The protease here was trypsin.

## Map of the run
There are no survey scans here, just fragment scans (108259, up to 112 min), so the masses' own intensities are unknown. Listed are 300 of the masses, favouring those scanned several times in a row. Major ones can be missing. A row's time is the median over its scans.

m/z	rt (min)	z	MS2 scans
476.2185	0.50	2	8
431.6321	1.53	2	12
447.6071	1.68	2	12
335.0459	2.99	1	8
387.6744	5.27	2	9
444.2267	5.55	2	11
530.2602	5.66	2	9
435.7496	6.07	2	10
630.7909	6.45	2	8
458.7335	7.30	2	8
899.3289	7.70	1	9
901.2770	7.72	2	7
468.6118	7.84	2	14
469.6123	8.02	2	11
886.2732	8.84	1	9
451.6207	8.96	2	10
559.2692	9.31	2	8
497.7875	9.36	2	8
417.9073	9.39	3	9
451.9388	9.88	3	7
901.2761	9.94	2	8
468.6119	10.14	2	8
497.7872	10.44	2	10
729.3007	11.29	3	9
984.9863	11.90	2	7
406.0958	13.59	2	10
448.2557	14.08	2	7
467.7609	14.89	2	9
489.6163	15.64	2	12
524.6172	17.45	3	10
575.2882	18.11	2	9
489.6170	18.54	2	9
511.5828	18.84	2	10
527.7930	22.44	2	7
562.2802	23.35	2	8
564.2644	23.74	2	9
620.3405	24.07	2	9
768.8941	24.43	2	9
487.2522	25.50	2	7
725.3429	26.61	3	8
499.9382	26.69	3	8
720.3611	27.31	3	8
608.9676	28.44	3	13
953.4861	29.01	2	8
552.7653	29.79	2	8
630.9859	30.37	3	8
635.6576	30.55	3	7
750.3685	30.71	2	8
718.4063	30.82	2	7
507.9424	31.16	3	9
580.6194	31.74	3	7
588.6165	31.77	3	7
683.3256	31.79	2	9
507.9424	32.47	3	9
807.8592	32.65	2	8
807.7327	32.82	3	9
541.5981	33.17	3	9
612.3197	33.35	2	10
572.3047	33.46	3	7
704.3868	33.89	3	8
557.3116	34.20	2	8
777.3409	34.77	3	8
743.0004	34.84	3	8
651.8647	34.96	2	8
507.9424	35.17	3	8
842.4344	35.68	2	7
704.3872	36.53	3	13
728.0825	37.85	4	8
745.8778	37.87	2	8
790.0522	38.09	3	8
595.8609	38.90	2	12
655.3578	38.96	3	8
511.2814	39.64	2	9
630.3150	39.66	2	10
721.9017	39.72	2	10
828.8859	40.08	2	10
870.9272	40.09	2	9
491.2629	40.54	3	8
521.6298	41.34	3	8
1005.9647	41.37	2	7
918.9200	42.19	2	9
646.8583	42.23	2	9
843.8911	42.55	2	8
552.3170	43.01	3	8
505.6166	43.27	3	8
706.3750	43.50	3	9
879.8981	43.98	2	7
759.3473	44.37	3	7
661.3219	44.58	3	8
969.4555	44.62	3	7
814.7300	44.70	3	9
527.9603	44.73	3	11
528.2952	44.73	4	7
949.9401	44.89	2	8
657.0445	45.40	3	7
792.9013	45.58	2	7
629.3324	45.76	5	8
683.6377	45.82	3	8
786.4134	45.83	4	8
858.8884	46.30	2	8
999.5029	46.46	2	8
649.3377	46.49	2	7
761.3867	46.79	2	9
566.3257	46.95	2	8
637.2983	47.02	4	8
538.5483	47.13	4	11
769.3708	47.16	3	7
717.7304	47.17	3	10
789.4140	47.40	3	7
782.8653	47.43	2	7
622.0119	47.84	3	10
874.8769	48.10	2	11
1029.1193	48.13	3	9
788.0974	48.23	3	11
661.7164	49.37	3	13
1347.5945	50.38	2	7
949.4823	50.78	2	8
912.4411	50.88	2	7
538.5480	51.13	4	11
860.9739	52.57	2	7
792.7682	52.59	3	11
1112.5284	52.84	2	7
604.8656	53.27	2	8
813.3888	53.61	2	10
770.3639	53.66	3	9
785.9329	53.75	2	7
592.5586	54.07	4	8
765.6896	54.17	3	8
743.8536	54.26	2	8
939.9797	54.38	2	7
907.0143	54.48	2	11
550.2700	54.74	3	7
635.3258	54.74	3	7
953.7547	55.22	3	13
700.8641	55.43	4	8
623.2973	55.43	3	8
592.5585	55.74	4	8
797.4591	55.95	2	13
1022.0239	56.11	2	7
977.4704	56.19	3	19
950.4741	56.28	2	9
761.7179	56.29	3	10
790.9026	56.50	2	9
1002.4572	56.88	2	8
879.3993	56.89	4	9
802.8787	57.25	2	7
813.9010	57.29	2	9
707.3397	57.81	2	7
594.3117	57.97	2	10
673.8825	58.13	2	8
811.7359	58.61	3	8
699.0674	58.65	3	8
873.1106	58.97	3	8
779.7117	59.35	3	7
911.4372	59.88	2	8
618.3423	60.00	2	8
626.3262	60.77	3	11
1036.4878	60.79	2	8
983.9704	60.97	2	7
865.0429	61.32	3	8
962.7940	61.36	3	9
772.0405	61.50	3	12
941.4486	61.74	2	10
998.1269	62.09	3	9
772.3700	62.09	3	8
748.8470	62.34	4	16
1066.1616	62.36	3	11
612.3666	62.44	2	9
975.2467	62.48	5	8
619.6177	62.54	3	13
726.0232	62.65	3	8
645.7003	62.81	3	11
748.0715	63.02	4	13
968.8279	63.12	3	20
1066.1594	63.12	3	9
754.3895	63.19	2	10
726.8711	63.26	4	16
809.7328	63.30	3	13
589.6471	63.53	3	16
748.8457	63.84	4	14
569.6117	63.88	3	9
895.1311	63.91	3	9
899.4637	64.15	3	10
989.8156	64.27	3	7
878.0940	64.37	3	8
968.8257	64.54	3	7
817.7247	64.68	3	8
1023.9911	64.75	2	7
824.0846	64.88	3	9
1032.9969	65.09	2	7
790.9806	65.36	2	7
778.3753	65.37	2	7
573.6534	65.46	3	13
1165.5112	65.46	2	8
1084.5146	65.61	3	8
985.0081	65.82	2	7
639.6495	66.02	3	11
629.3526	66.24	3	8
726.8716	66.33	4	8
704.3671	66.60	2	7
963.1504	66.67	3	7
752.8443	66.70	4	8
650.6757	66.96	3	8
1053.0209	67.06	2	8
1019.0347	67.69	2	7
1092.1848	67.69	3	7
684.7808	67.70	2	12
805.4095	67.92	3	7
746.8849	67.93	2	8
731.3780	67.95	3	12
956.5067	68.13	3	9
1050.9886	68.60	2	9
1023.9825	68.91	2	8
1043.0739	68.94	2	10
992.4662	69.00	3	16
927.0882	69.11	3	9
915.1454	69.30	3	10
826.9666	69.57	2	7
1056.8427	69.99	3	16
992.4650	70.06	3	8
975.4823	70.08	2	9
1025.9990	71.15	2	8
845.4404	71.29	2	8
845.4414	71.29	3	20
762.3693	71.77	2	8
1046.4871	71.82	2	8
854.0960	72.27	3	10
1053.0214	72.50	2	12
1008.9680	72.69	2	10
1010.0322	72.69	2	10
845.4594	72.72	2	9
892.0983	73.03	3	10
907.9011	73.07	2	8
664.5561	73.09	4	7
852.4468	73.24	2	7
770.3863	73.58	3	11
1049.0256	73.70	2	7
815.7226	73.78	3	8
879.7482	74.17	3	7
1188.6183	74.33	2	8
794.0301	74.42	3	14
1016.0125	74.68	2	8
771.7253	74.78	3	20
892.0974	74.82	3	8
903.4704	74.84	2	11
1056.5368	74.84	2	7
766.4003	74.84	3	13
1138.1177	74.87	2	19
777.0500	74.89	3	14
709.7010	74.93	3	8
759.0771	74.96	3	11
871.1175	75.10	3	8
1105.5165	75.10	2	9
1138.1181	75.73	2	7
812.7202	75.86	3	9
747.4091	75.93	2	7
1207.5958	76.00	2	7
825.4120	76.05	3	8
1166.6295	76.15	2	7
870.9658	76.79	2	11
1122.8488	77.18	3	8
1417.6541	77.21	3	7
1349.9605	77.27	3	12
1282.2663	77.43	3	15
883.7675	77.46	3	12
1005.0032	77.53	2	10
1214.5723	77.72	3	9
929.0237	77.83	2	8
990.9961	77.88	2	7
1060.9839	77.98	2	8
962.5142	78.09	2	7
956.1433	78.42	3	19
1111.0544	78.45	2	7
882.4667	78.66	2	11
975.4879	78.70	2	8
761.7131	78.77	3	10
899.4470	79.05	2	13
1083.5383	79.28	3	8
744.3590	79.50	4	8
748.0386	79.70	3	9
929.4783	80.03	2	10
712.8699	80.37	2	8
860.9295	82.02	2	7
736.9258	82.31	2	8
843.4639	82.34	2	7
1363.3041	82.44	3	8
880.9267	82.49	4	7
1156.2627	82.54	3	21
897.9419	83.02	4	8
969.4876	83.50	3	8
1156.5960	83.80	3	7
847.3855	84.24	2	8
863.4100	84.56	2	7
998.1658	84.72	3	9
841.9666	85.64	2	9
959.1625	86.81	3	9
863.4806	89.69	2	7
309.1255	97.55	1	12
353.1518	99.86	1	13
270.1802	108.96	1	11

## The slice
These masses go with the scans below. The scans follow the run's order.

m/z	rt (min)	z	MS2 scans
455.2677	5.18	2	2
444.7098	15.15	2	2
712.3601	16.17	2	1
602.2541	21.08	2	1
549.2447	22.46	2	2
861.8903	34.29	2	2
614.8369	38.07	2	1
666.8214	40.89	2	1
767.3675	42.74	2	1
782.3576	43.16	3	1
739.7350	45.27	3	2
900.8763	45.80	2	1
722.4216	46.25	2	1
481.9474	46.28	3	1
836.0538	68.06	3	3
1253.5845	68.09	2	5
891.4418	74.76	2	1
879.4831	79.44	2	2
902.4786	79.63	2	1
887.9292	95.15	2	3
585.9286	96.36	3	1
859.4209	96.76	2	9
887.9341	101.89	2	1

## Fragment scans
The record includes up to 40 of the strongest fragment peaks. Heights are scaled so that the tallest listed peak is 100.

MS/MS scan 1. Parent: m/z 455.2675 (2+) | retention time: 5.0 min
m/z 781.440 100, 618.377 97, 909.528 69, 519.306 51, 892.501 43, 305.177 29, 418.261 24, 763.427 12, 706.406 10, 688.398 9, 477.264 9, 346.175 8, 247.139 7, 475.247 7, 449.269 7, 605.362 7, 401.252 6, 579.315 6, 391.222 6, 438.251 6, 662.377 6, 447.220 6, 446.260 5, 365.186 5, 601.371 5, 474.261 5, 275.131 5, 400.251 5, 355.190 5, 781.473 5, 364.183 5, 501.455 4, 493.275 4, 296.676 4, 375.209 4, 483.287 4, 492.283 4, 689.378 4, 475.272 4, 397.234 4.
Peptide call: KYVTLTGK
Certainty: very high, 99%
Fragment annotation: 275.131 is b2-NH3, 305.177 is y3, 346.175 is internal YVT-H2O, 364.183 is internal YVT, 391.222 is y7++, 400.251 is y4-H2O, 418.261 is y4, 446.260 is prec-H2O++, 474.261 is b4-H2O, 475.247 is b4-NH3, 477.264 is internal YVTL, 492.283 is b4, 519.306 is y5, 605.362 is b5, 618.377 is y6, 688.398 is b6-H2O, 689.378 is b6-NH3, 706.406 is b6, 763.427 is b7, 781.440 is y7, 909.528 is prec

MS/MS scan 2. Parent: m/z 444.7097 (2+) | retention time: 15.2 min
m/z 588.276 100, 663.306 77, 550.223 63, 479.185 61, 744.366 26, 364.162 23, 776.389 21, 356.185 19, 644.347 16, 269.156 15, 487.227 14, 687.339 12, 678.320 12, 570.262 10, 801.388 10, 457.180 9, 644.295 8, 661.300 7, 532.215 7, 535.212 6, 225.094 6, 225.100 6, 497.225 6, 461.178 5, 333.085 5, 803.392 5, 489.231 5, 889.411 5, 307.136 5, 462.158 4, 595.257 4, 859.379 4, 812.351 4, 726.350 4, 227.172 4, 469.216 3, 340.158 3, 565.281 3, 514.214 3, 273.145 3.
Peptide call: SGGVTMSHL
Certainty: very high, 99%
Fragment annotation: 269.156 is y2, 356.185 is y3, 457.180 is internal TMSH, 469.216 is y4-H2O, 487.227 is y4, 570.262 is y5-H2O, 588.276 is y5, 687.339 is y6, 726.350 is y7-H2O, 744.366 is y7, 801.388 is y8

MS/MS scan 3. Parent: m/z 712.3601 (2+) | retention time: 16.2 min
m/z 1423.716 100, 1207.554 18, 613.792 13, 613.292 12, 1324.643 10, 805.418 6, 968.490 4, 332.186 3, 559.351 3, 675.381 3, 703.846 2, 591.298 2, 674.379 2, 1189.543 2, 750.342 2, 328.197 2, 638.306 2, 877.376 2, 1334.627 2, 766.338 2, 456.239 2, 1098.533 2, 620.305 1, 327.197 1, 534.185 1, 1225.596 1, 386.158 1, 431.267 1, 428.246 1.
Peptide call: VVQEYMDKVNAK
Certainty: very high, 99%
Fragment annotation: 327.197 is b3, 332.186 is y3, 428.246 is a4, 431.267 is y4, 456.239 is b4, 559.351 is y5, 613.292 is y10++, 613.792 is y10++ iso1, 674.379 is y6, 703.846 is prec-NH3++, 750.342 is b6, 805.418 is y7, 968.490 is y8, 1189.543 is b10-NH3, 1207.554 is y10-H2O, 1225.596 is y10, 1324.643 is y11, 1423.716 is prec

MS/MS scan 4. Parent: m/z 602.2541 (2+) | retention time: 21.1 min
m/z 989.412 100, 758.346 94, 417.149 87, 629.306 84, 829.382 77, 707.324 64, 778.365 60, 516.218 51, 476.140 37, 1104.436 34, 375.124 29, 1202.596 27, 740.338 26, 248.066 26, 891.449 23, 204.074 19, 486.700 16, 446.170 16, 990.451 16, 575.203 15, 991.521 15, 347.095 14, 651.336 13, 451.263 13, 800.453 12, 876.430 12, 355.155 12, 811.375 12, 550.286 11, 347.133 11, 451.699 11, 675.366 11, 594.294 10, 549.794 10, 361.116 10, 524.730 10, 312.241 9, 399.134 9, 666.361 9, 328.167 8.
Peptide call: VDC(+57.02)AELVHTC(+57.02)
Certainty: very high, 99%
Fragment annotation: 347.133 is a3, 361.116 is internal C(+57.02)AE, 375.124 is b3, 417.149 is y3, 446.170 is b4, 451.263 is internal LVHT, 476.140 is internal DC(+57.02)AE, 516.218 is y4, 575.203 is b5, 629.306 is y5, 740.338 is y6-H2O, 758.346 is y6, 811.375 is y7-H2O, 829.382 is y7, 989.412 is y8, 1104.436 is y9

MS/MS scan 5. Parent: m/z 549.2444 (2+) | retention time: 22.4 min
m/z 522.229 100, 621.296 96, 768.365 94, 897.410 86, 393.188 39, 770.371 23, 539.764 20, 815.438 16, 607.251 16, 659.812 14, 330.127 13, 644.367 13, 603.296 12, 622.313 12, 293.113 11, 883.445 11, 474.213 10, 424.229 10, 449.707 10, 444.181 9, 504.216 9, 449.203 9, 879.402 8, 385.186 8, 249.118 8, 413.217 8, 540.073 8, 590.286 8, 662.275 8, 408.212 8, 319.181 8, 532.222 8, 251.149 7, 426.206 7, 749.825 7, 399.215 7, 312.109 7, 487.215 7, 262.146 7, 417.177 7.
Peptide call: AEEFVEMSR
Certainty: very high, 99%
Fragment annotation: 262.146 is y2, 330.127 is b3, 393.188 is y3, 449.203 is y7++, 449.707 is y7++ iso1, 504.216 is y4-H2O, 522.229 is y4, 621.296 is y5, 768.365 is y6, 879.402 is y7-H2O, 897.410 is y7

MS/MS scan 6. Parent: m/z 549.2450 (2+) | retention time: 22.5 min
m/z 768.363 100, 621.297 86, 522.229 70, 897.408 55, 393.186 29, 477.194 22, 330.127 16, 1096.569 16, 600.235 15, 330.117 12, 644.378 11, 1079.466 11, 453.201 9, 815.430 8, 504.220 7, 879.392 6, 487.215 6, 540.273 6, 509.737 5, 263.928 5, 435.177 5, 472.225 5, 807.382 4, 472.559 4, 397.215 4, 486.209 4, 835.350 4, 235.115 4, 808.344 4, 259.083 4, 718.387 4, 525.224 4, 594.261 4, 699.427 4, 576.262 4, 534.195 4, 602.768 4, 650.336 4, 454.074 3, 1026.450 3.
Same precursor as scan 5 and at about the same time. Recurring here: scan 5's b3, y3, y4, y5, y6 and y7.
Peptide call: AEEFVEMSR
Certainty: very high, 99%
Fragment annotation: 330.127 is b3, 393.186 is y3, 477.194 is b4, 504.220 is y4-H2O, 522.229 is y4, 576.262 is b5, 621.297 is y5, 768.363 is y6, 879.392 is y7-H2O, 897.408 is y7, 1026.450 is y8

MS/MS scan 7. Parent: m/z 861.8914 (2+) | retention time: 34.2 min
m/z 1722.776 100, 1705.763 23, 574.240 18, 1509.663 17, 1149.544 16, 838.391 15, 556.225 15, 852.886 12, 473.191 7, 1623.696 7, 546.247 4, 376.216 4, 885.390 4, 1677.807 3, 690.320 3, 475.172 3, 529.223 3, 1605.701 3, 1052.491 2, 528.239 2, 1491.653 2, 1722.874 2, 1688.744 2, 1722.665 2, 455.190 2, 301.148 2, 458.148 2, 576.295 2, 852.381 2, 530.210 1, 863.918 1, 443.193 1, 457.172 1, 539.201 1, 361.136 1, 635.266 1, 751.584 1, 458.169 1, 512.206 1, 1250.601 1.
Peptide call: VNSGDTPDVFDAEAGTK
Certainty: very high, 99%
Fragment annotation: 301.148 is b3, 361.136 is internal SGDT, 376.216 is y4, 455.190 is b5-H2O, 473.191 is b5, 546.247 is a6, 556.225 is b6-H2O, 574.240 is b6, 576.295 is y6, 838.391 is y8, 852.886 is prec-H2O++, 885.390 is b9, 1052.491 is y10, 1149.544 is y11, 1250.601 is y12, 1491.653 is y15-H2O, 1509.663 is y15, 1605.701 is y16-H2O, 1623.696 is y16, 1722.776 is prec

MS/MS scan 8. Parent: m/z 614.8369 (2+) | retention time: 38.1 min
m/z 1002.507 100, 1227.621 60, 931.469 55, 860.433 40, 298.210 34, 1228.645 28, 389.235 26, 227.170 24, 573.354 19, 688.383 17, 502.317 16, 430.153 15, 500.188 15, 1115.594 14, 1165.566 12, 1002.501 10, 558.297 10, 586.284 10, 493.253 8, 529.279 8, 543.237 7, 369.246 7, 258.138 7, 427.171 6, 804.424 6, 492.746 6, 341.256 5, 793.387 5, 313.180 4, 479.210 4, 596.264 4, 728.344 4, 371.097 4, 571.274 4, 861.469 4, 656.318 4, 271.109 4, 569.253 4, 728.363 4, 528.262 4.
Peptide call: ILAAGDDAILEK
Certainty: very high, 99%
Fragment annotation: 227.170 is b2, 258.138 is y2-H2O, 298.210 is b3, 369.246 is b4, 389.235 is y3, 492.746 is y10-H2O++, 502.317 is y4, 558.297 is y11++, 573.354 is y5, 656.318 is b7, 688.383 is y6, 860.433 is y8, 931.469 is y9, 1002.507 is y10, 1115.594 is y11

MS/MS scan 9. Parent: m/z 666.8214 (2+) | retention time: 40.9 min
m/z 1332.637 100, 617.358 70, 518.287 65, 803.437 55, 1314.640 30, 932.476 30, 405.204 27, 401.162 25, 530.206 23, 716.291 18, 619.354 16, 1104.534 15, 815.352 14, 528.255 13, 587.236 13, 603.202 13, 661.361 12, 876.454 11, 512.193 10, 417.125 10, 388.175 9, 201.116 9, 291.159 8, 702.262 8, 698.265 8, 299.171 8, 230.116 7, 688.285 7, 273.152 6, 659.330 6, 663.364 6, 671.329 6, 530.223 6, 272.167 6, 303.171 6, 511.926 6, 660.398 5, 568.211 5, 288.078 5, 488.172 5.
Peptide call: LDGDEWVLNGSK
Certainty: very high, 99%
Fragment annotation: 273.152 is y3-H2O, 291.159 is y3, 388.175 is y4-NH3, 401.162 is b4, 405.204 is y4, 417.125 is internal DGDE, 488.172 is internal GDEW, 512.193 is b5-H2O, 518.287 is y5, 530.206 is b5, 530.223 is internal DEWV, 617.358 is y6, 688.285 is a6, 698.265 is b6-H2O, 716.291 is b6, 803.437 is y7, 815.352 is b7, 932.476 is y8, 1104.534 is y10, 1332.637 is prec

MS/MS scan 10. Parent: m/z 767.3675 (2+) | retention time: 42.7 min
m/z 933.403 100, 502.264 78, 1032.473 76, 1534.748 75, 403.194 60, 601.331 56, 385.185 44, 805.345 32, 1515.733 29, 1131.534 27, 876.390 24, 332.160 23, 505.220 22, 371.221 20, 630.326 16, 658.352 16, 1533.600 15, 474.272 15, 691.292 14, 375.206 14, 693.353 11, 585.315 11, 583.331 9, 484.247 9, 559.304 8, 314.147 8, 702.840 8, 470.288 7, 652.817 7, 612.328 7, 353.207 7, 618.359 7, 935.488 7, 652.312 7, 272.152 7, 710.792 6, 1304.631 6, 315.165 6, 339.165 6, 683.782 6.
Peptide call: MVTAVVGANWGDEGK
Certainty: very high, 99%
Fragment annotation: 314.147 is b3-H2O, 315.165 is y3-H2O, 332.160 is b3, 385.185 is b4-H2O, 403.194 is b4, 474.272 is a5, 484.247 is b5-H2O, 502.264 is b5, 505.220 is y5, 583.331 is b6-H2O, 601.331 is b6, 652.312 is y13++, 652.817 is y13++ iso1, 658.352 is b7, 691.292 is y6, 805.345 is y7, 876.390 is y8, 933.403 is y9, 1032.473 is y10, 1131.534 is y11

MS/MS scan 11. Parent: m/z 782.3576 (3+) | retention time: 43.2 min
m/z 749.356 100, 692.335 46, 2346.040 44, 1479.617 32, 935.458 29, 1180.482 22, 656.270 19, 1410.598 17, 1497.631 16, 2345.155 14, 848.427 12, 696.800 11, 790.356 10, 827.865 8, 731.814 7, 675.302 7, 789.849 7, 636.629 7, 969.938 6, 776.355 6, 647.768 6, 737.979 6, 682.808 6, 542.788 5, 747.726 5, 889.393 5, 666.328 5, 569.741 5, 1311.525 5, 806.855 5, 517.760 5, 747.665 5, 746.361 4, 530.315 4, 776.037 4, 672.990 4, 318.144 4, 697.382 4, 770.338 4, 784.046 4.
Peptide call: KIEGTEDDYEMVSVGPTTSMR
Certainty: high, 90%
Fragment annotation: 318.144 is internal MVS, 517.760 is y10++, 656.270 is b11++, 675.302 is y6-NH3, 692.335 is y6, 696.800 is b12-H2O++, 749.356 is y7, 776.355 is prec-H2O+++, 789.849 is b14-H2O++, 790.356 is b14-H2O++ iso1, 848.427 is y8, 935.458 is y9, 1180.482 is b10, 1311.525 is b11, 1410.598 is b12, 1479.617 is b13-H2O, 1497.631 is b13

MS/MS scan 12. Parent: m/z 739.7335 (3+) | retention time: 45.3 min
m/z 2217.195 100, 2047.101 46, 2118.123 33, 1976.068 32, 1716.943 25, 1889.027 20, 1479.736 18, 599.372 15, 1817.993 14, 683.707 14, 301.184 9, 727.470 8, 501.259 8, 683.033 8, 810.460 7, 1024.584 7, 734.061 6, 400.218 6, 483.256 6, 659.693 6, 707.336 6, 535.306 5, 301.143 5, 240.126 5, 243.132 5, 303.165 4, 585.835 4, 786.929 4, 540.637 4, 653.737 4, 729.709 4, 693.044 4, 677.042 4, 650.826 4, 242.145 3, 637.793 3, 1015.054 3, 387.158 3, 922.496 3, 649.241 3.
Peptide call: VAASATPHAEILEEAKPILEK
Certainty: low, 45%
Close rivals: VAASATPHAEILEEAKPLLEK, low, 45%
Fragment annotation, taking the likeliest candidate: 243.132 is internal EI, 400.218 is b5, 483.256 is b6-H2O, 501.259 is b6, 599.372 is y5, 683.033 is y19+++, 727.470 is y6, 734.061 is prec-NH3+++, 810.460 is y14++, 1015.054 is y19-H2O++, 1716.943 is y15, 1817.993 is y16, 1889.027 is y17, 1976.068 is y18, 2047.101 is y19, 2118.123 is y20, 2217.195 is prec

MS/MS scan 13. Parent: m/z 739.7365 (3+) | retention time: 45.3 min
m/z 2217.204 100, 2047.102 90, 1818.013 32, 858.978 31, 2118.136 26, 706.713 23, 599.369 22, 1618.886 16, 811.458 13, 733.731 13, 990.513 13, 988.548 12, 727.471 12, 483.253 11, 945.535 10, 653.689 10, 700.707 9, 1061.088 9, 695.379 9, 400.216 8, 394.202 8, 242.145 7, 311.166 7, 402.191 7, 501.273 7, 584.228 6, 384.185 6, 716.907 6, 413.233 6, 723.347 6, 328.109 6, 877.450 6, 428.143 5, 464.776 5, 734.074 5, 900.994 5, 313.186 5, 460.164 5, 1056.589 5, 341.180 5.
Peptide call: VAASATPHAEILEEAKPILEK
Certainty: low, 45%
Close rivals: VAASATPHAEILEEAKPLLEK, low, 45%
Fragment annotation, taking the likeliest candidate: 311.166 is b4-H2O, 400.216 is b5, 483.253 is b6-H2O, 501.273 is b6, 599.369 is y5, 706.713 is y20+++, 727.471 is y6, 733.731 is prec-H2O+++, 734.074 is prec-NH3+++, 858.978 is y15++, 900.994 is y16-NH3++, 988.548 is y18++, 1056.589 is y9, 1818.013 is y16, 2047.102 is y19, 2118.136 is y20, 2217.204 is prec

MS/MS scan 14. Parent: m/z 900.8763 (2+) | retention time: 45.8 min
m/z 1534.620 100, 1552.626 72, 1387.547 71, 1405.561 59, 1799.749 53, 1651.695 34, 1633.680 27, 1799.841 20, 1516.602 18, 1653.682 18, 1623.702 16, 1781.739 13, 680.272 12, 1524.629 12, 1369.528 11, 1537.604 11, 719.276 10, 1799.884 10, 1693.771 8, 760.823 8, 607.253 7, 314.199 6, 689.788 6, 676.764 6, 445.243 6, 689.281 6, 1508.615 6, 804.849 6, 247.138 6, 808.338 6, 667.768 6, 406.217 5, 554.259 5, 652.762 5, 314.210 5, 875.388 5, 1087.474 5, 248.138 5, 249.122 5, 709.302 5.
Peptide call: TVLMNHC(+57.02)SGSC(+57.02)GTFVM
Certainty: very high, 99%
Fragment annotation: 249.122 is internal TF, 314.210 is b3, 445.243 is b4, 554.259 is y5, 652.762 is b12++, 1087.474 is b10, 1387.547 is b13-H2O, 1405.561 is b13, 1524.629 is a14, 1534.620 is b14-H2O, 1552.626 is b14, 1623.702 is a15, 1633.680 is b15-H2O, 1651.695 is b15

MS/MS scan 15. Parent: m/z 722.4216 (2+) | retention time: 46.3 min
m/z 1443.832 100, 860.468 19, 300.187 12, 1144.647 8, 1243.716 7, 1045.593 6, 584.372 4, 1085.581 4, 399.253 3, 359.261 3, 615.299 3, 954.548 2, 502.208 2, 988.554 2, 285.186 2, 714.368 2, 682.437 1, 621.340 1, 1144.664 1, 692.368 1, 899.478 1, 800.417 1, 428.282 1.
Peptide call: SLVVGKPAAMMLVK
Certainty: very high, 99%
Fragment annotation: 300.187 is b3, 359.261 is y3, 399.253 is b4, 502.208 is internal PAAMM, 584.372 is b6, 615.299 is internal PAAMML, 621.340 is y5, 692.368 is y6, 860.468 is y8, 954.548 is b10, 988.554 is y9, 1045.593 is y10, 1085.581 is b11, 1144.664 is y11, 1243.716 is y12, 1443.832 is prec

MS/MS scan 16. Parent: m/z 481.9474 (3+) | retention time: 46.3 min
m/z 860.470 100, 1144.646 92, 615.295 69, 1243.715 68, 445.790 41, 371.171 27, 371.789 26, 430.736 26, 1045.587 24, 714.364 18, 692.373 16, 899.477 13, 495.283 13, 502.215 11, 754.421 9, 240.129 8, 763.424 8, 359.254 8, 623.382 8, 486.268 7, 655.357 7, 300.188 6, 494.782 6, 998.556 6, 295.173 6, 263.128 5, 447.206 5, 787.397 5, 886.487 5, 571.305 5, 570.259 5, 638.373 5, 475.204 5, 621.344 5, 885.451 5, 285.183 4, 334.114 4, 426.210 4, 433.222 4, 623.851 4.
The same neutral mass as scan 15, at another charge and at about the same time. Recurring here: that scan's b3, y5, y6, y8, y10, y11 and y12.
Peptide call: SLVVGKPAAMMLVK
Certainty: very high, 99%
Fragment annotation: 300.188 is b3, 371.171 is internal PAAM, 430.736 is y8++, 447.206 is internal AMML, 486.268 is y9-NH3++, 494.782 is y9++, 615.295 is internal PAAMML, 621.344 is y5, 692.373 is y6, 763.424 is y7, 860.470 is y8, 1045.587 is y10, 1144.646 is y11, 1243.715 is y12

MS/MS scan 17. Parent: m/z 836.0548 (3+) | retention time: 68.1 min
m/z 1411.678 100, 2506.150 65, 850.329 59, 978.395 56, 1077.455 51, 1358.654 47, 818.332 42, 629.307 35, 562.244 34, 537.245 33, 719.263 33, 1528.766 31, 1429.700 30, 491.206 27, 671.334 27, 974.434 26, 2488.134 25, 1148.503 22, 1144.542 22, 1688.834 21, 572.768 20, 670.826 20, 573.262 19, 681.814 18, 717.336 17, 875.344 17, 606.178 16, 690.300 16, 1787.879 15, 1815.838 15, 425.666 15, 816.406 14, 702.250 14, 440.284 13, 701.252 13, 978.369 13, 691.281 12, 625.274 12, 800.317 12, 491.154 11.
Peptide call: GC(+57.02)SADDIVGVVAITAVQC(+57.02)QADDNK
Certainty: very high, 99%
Fragment annotation: 425.666 is y7++, 491.154 is b5, 491.206 is y4, 562.244 is y5, 606.178 is b6, 625.274 is y11++, 681.814 is y12++, 690.300 is y6, 701.252 is b7-H2O, 717.336 is y13++, 719.263 is b7, 800.317 is b8-H2O, 816.406 is y15++, 818.332 is b8, 850.329 is y7, 875.344 is b9, 974.434 is b10, 978.395 is y8, 1077.455 is y9, 1144.542 is b12, 1148.503 is y10, 1358.654 is b14, 1411.678 is b15-H2O, 1429.700 is b15, 1528.766 is b16, 1688.834 is y16, 1787.879 is y17, 2506.150 is prec

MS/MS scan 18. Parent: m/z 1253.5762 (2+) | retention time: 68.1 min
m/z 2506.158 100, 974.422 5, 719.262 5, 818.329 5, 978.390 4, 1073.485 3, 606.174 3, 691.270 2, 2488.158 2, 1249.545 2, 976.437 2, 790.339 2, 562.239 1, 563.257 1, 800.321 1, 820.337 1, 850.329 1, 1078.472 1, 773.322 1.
The same neutral mass as scan 17, at another charge and at about the same time. Shared peaks include scan 17's b6, b7, b8, b10, y5, y7 and y8.
Peptide call: GC(+57.02)SADDIVGVVAITAVQC(+57.02)QADDNK
Certainty: high, 90%
Fragment annotation: 562.239 is y5, 606.174 is b6, 691.270 is a7, 719.262 is b7, 790.339 is a8, 800.321 is b8-H2O, 818.329 is b8, 850.329 is y7, 974.422 is b10, 978.390 is y8, 1073.485 is b11, 1249.545 is y11

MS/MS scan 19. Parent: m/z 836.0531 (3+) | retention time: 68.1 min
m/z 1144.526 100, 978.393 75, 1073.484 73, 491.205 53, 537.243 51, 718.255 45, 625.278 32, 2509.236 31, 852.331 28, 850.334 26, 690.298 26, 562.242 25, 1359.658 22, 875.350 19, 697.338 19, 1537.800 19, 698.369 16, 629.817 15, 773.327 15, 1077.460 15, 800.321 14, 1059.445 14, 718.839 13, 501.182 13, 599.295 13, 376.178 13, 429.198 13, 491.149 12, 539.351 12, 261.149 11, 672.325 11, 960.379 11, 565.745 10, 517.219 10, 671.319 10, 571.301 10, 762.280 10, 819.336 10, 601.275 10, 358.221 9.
The same neutral mass as scan 18, at another charge and at about the same time. Shared peaks include that scan's b11, y5, y7 and y8.
Peptide call: GC(+57.02)SADDIVGVVAITAVQC(+57.02)QADDNK
Certainty: very high, 99%
Fragment annotation: 261.149 is y2, 376.178 is y3, 491.149 is b5, 491.205 is y4, 562.242 is y5, 565.745 is y10-H2O++, 625.278 is y11++, 690.298 is y6, 800.321 is b8-H2O, 850.334 is y7, 875.350 is b9, 960.379 is y8-H2O, 978.393 is y8, 1059.445 is y9-H2O, 1073.484 is b11, 1077.460 is y9, 1144.526 is b12

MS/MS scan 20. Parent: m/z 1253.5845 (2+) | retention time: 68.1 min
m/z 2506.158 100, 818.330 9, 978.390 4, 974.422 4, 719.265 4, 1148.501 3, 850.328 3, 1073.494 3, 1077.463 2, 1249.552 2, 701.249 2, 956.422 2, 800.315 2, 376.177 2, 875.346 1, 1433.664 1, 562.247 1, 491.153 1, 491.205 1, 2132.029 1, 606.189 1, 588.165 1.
Same neutral mass as scan 17, at another charge and at about the same time. Shared peaks include that scan's b9, b10, y4, y5, y7, y8, y9 and y10.
Peptide call: GC(+57.02)SADDIVGVVAITAVQC(+57.02)QADDNK
Certainty: very high, 99%
Fragment annotation: 376.177 is y3, 491.153 is b5, 491.205 is y4, 562.247 is y5, 588.165 is b6-H2O, 606.189 is b6, 701.249 is b7-H2O, 719.265 is b7, 800.315 is b8-H2O, 818.330 is b8, 850.328 is y7, 875.346 is b9, 956.422 is b10-H2O, 974.422 is b10, 978.390 is y8, 1073.494 is b11, 1077.463 is y9, 1148.501 is y10, 1249.552 is y11, 1433.664 is y13, 2506.158 is prec

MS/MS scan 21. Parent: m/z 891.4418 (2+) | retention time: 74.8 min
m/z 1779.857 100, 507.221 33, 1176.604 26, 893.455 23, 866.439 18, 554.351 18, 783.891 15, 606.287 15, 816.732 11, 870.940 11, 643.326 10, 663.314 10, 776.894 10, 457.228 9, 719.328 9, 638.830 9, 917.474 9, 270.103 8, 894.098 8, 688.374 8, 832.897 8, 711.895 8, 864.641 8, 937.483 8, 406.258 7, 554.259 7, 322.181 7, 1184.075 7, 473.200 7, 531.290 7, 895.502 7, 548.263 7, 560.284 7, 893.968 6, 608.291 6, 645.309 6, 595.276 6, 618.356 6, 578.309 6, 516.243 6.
Peptide call: VMEFVGPGVASLSADFR
Certainty: high, 90%
Fragment annotation: 322.181 is y2, 507.221 is b4, 560.284 is y11++, 595.276 is y5, 606.287 is b5, 645.309 is b6-H2O, 663.314 is b6, 832.897 is y16-H2O++, 866.439 is y8, 1176.604 is y12

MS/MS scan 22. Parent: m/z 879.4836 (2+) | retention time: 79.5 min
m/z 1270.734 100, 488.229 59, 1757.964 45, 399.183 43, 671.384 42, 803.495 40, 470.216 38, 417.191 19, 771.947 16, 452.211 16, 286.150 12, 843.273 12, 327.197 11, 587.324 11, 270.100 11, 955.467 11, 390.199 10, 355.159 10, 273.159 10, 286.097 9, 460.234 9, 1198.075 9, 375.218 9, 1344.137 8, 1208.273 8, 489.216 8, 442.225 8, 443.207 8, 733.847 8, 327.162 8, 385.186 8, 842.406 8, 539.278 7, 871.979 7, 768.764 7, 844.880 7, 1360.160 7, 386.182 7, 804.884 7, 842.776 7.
Peptide call: TDSIAPEQIPYLGLLK
Certainty: low, 60%
Fragment annotation: 286.097 is b3-H2O, 355.159 is internal PEQ, 399.183 is b4-H2O, 417.191 is b4, 460.234 is a5, 470.216 is b5-H2O, 488.229 is b5, 671.384 is y12++, 803.495 is y7, 955.467 is b9, 1270.734 is y11

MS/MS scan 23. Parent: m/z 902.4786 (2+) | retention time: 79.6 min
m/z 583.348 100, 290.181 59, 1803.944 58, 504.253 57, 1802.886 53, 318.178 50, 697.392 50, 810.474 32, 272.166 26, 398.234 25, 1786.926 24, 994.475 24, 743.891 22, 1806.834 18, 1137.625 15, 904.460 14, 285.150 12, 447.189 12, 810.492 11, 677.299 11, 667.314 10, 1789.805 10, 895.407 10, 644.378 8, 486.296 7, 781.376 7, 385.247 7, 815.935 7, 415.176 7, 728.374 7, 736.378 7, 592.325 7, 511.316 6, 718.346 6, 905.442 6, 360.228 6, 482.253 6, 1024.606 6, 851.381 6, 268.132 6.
Peptide call: (+57.02)-FIWYNNVINPTLPR
Certainty: moderate, 75%
Fragment annotation: 272.166 is y2, 290.181 is a2, 318.178 is b2, 385.247 is y3, 486.296 is y4, 504.253 is b3, 583.348 is y5, 667.314 is b4, 697.392 is y6, 743.891 is y12++, 781.376 is b5, 810.492 is y7, 895.407 is b6, 994.475 is b7, 1137.625 is y10, 1803.944 is prec

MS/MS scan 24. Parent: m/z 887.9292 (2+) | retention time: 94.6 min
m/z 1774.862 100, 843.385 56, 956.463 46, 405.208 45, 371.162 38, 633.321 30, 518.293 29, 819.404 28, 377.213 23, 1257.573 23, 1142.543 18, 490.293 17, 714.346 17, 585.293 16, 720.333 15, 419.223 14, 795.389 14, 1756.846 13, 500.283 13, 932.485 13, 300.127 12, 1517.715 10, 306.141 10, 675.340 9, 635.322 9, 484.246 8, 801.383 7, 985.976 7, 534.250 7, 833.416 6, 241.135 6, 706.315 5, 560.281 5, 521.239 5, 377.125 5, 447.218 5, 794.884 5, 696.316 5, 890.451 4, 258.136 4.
Peptide call: VSAFIDWIEETIASH(+57.02)
Certainty: moderate, 75%
Fragment annotation: 300.127 is y2, 306.141 is internal SAF, 371.162 is y3, 405.208 is b4, 419.223 is internal SAFI, 484.246 is y4, 500.283 is b5-H2O, 518.293 is b5, 585.293 is y5, 633.321 is b6, 696.316 is y6-H2O, 714.346 is y6, 794.884 is y13++, 801.383 is b7-H2O, 819.404 is b7, 843.385 is y7, 932.485 is b8, 956.463 is y8, 1142.543 is y9, 1257.573 is y10, 1517.715 is y12, 1774.862 is prec

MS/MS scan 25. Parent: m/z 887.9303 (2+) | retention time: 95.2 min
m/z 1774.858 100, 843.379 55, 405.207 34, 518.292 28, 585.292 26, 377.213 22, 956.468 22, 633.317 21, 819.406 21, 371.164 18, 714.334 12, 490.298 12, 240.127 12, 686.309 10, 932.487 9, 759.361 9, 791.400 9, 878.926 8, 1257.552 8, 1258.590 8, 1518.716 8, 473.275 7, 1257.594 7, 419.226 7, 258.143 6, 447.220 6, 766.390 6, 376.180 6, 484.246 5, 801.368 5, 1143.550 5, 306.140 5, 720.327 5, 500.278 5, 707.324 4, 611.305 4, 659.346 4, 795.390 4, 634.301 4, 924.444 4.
Peptide call: VSAFIDWIEETIASH(+57.02)
Certainty: moderate, 70%
Fragment annotation: 258.143 is b3, 306.140 is internal SAF, 371.164 is y3, 377.213 is a4, 405.207 is b4, 419.226 is internal SAFI, 447.220 is internal AFID, 484.246 is y4, 490.298 is a5, 500.278 is b5-H2O, 518.292 is b5, 585.292 is y5, 633.317 is b6, 714.334 is y6, 759.361 is y12++, 791.400 is a7, 819.406 is b7, 843.379 is y7, 878.926 is prec-H2O++, 932.487 is b8, 956.468 is y8, 1257.552 is y10, 1774.858 is prec

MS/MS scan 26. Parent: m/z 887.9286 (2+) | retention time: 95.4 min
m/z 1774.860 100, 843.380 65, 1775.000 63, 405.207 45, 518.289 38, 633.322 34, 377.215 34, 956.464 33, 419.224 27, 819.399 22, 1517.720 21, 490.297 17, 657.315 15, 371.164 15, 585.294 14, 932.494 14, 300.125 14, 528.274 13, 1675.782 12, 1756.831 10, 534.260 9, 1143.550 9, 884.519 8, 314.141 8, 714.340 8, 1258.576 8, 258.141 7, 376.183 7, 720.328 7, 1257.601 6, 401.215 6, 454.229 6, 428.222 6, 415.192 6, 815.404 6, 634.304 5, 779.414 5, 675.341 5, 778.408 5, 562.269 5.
Peptide call: VSAFIDWIEETIASH(+57.02)
Certainty: moderate, 70%
Fragment annotation: 258.141 is b3, 300.125 is y2, 371.164 is y3, 376.183 is internal FID, 377.215 is a4, 405.207 is b4, 415.192 is internal IDW, 419.224 is internal SAFI, 490.297 is a5, 518.289 is b5, 585.294 is y5, 633.322 is b6, 714.340 is y6, 819.399 is b7, 843.380 is y7, 932.494 is b8, 956.464 is y8, 1517.720 is y12, 1675.782 is y14, 1774.860 is prec

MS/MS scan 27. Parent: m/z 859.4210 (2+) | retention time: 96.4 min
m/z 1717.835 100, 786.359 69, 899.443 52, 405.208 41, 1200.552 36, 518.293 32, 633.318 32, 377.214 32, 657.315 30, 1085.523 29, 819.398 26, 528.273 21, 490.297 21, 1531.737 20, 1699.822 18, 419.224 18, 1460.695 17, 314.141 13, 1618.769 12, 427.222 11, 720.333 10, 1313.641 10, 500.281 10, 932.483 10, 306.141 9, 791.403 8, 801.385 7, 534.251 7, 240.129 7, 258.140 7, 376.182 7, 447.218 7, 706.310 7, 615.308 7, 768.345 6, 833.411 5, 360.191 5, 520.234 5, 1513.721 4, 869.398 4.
Peptide call: VSAFIDWIEETIASH
Certainty: very high, 99%
Fragment annotation: 240.129 is b3-H2O, 258.140 is b3, 306.141 is internal SAF, 314.141 is y3, 376.182 is internal FID, 377.214 is a4, 405.208 is b4, 419.224 is internal SAFI, 427.222 is y4, 447.218 is internal AFID, 490.297 is a5, 500.281 is b5-H2O, 518.293 is b5, 528.273 is y5, 534.251 is y9-H2O++, 615.308 is b6-H2O, 633.318 is b6, 657.315 is y6, 768.345 is y7-H2O, 786.359 is y7, 791.403 is a7, 801.385 is b7-H2O, 819.398 is b7, 899.443 is y8, 932.483 is b8, 1085.523 is y9, 1200.552 is y10, 1313.641 is y11, 1460.695 is y12, 1513.721 is y13-H2O, 1531.737 is y13, 1618.769 is y14, 1717.835 is prec

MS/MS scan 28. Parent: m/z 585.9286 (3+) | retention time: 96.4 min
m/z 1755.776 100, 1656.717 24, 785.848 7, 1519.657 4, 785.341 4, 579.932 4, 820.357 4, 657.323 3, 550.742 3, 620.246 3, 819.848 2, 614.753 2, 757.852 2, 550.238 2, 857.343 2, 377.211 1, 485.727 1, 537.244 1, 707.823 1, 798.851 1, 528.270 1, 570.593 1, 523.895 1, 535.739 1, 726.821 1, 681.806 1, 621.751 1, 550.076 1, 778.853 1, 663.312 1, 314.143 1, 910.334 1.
Peptide call: VSAFIDWIEETIASH plus a calcium ion in place of two protons (+37.947 Da), site not determined
Certainty: low, 40%
Fragment annotation: 314.143 is y3, 523.895 is y13+++, 528.270 is y5, 579.932 is prec-H2O+++, 657.323 is y6, 785.341 is y13++, 785.848 is y13++ iso1, 819.848 is y14-H2O++, 820.357 is y14-H2O++ iso1, 857.343 is b7, 1656.717 is y14, 1755.776 is prec

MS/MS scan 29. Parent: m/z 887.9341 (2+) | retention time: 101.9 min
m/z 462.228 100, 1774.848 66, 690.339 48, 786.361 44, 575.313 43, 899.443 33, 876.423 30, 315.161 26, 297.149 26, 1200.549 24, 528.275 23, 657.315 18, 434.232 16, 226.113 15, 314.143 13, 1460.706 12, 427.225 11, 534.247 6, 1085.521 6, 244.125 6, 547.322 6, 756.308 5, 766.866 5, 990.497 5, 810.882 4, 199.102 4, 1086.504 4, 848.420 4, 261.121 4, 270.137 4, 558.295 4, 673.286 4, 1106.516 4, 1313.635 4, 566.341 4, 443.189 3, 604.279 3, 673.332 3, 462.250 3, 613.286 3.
Against scan 27, the neutral mass is about 57.03 Da heavier. Recurring here: scan 27's y5, y6, y7, y8, y9, y10, y11 and y12. Shifted by that mass: that scan's b3 to 315.161, b4 to 462.228, b5 to 575.313, b6 to 690.339, b7 to 876.423.
Peptide call: (+57.02)-VSAFIDWIEETIASH
Certainty: moderate, 75%
Fragment annotation: 226.113 is b2-H2O, 244.125 is b2, 297.149 is b3-H2O, 314.143 is y3, 315.161 is b3, 427.225 is y4, 462.228 is b4, 528.275 is y5, 547.322 is a5, 575.313 is b5, 657.315 is y6, 690.339 is b6, 786.361 is y7, 848.420 is a7, 876.423 is b7, 899.443 is y8, 1085.521 is y9, 1200.549 is y10, 1313.635 is y11, 1460.706 is y12, 1774.848 is prec

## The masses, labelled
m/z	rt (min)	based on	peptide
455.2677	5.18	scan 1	KYVTLTGK
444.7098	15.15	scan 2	SGGVTMSHL
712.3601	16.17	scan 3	VVQEYMDKVNAK
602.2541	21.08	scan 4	VDC(+57.02)AELVHTC(+57.02)
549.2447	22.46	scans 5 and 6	AEEFVEMSR
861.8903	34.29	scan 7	VNSGDTPDVFDAEAGTK
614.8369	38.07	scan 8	ILAAGDDAILEK
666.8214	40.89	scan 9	LDGDEWVLNGSK
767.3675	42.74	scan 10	MVTAVVGANWGDEGK
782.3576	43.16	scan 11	KIEGTEDDYEMVSVGPTTSMR
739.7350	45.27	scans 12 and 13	VAASATPHAEILEEAKPILEK (I or L uncertain)
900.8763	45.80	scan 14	TVLMNHC(+57.02)SGSC(+57.02)GTFVM
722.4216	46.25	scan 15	SLVVGKPAAMMLVK
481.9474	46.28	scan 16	SLVVGKPAAMMLVK
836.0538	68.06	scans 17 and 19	GC(+57.02)SADDIVGVVAITAVQC(+57.02)QADDNK
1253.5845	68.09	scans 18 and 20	GC(+57.02)SADDIVGVVAITAVQC(+57.02)QADDNK
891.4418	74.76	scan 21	VMEFVGPGVASLSADFR
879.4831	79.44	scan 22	TDSIAPEQIPYLGLLK (uncertain)
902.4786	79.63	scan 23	(+57.02)-FIWYNNVINPTLPR (uncertain)
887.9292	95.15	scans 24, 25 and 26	VSAFIDWIEETIASH(+57.02) (uncertain)
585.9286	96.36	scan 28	VSAFIDWIEETIASH plus a calcium ion in place of two protons (+37.947 Da), site not determined (only a guess)
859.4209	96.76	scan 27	VSAFIDWIEETIASH
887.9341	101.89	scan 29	(+57.02)-VSAFIDWIEETIASH (uncertain)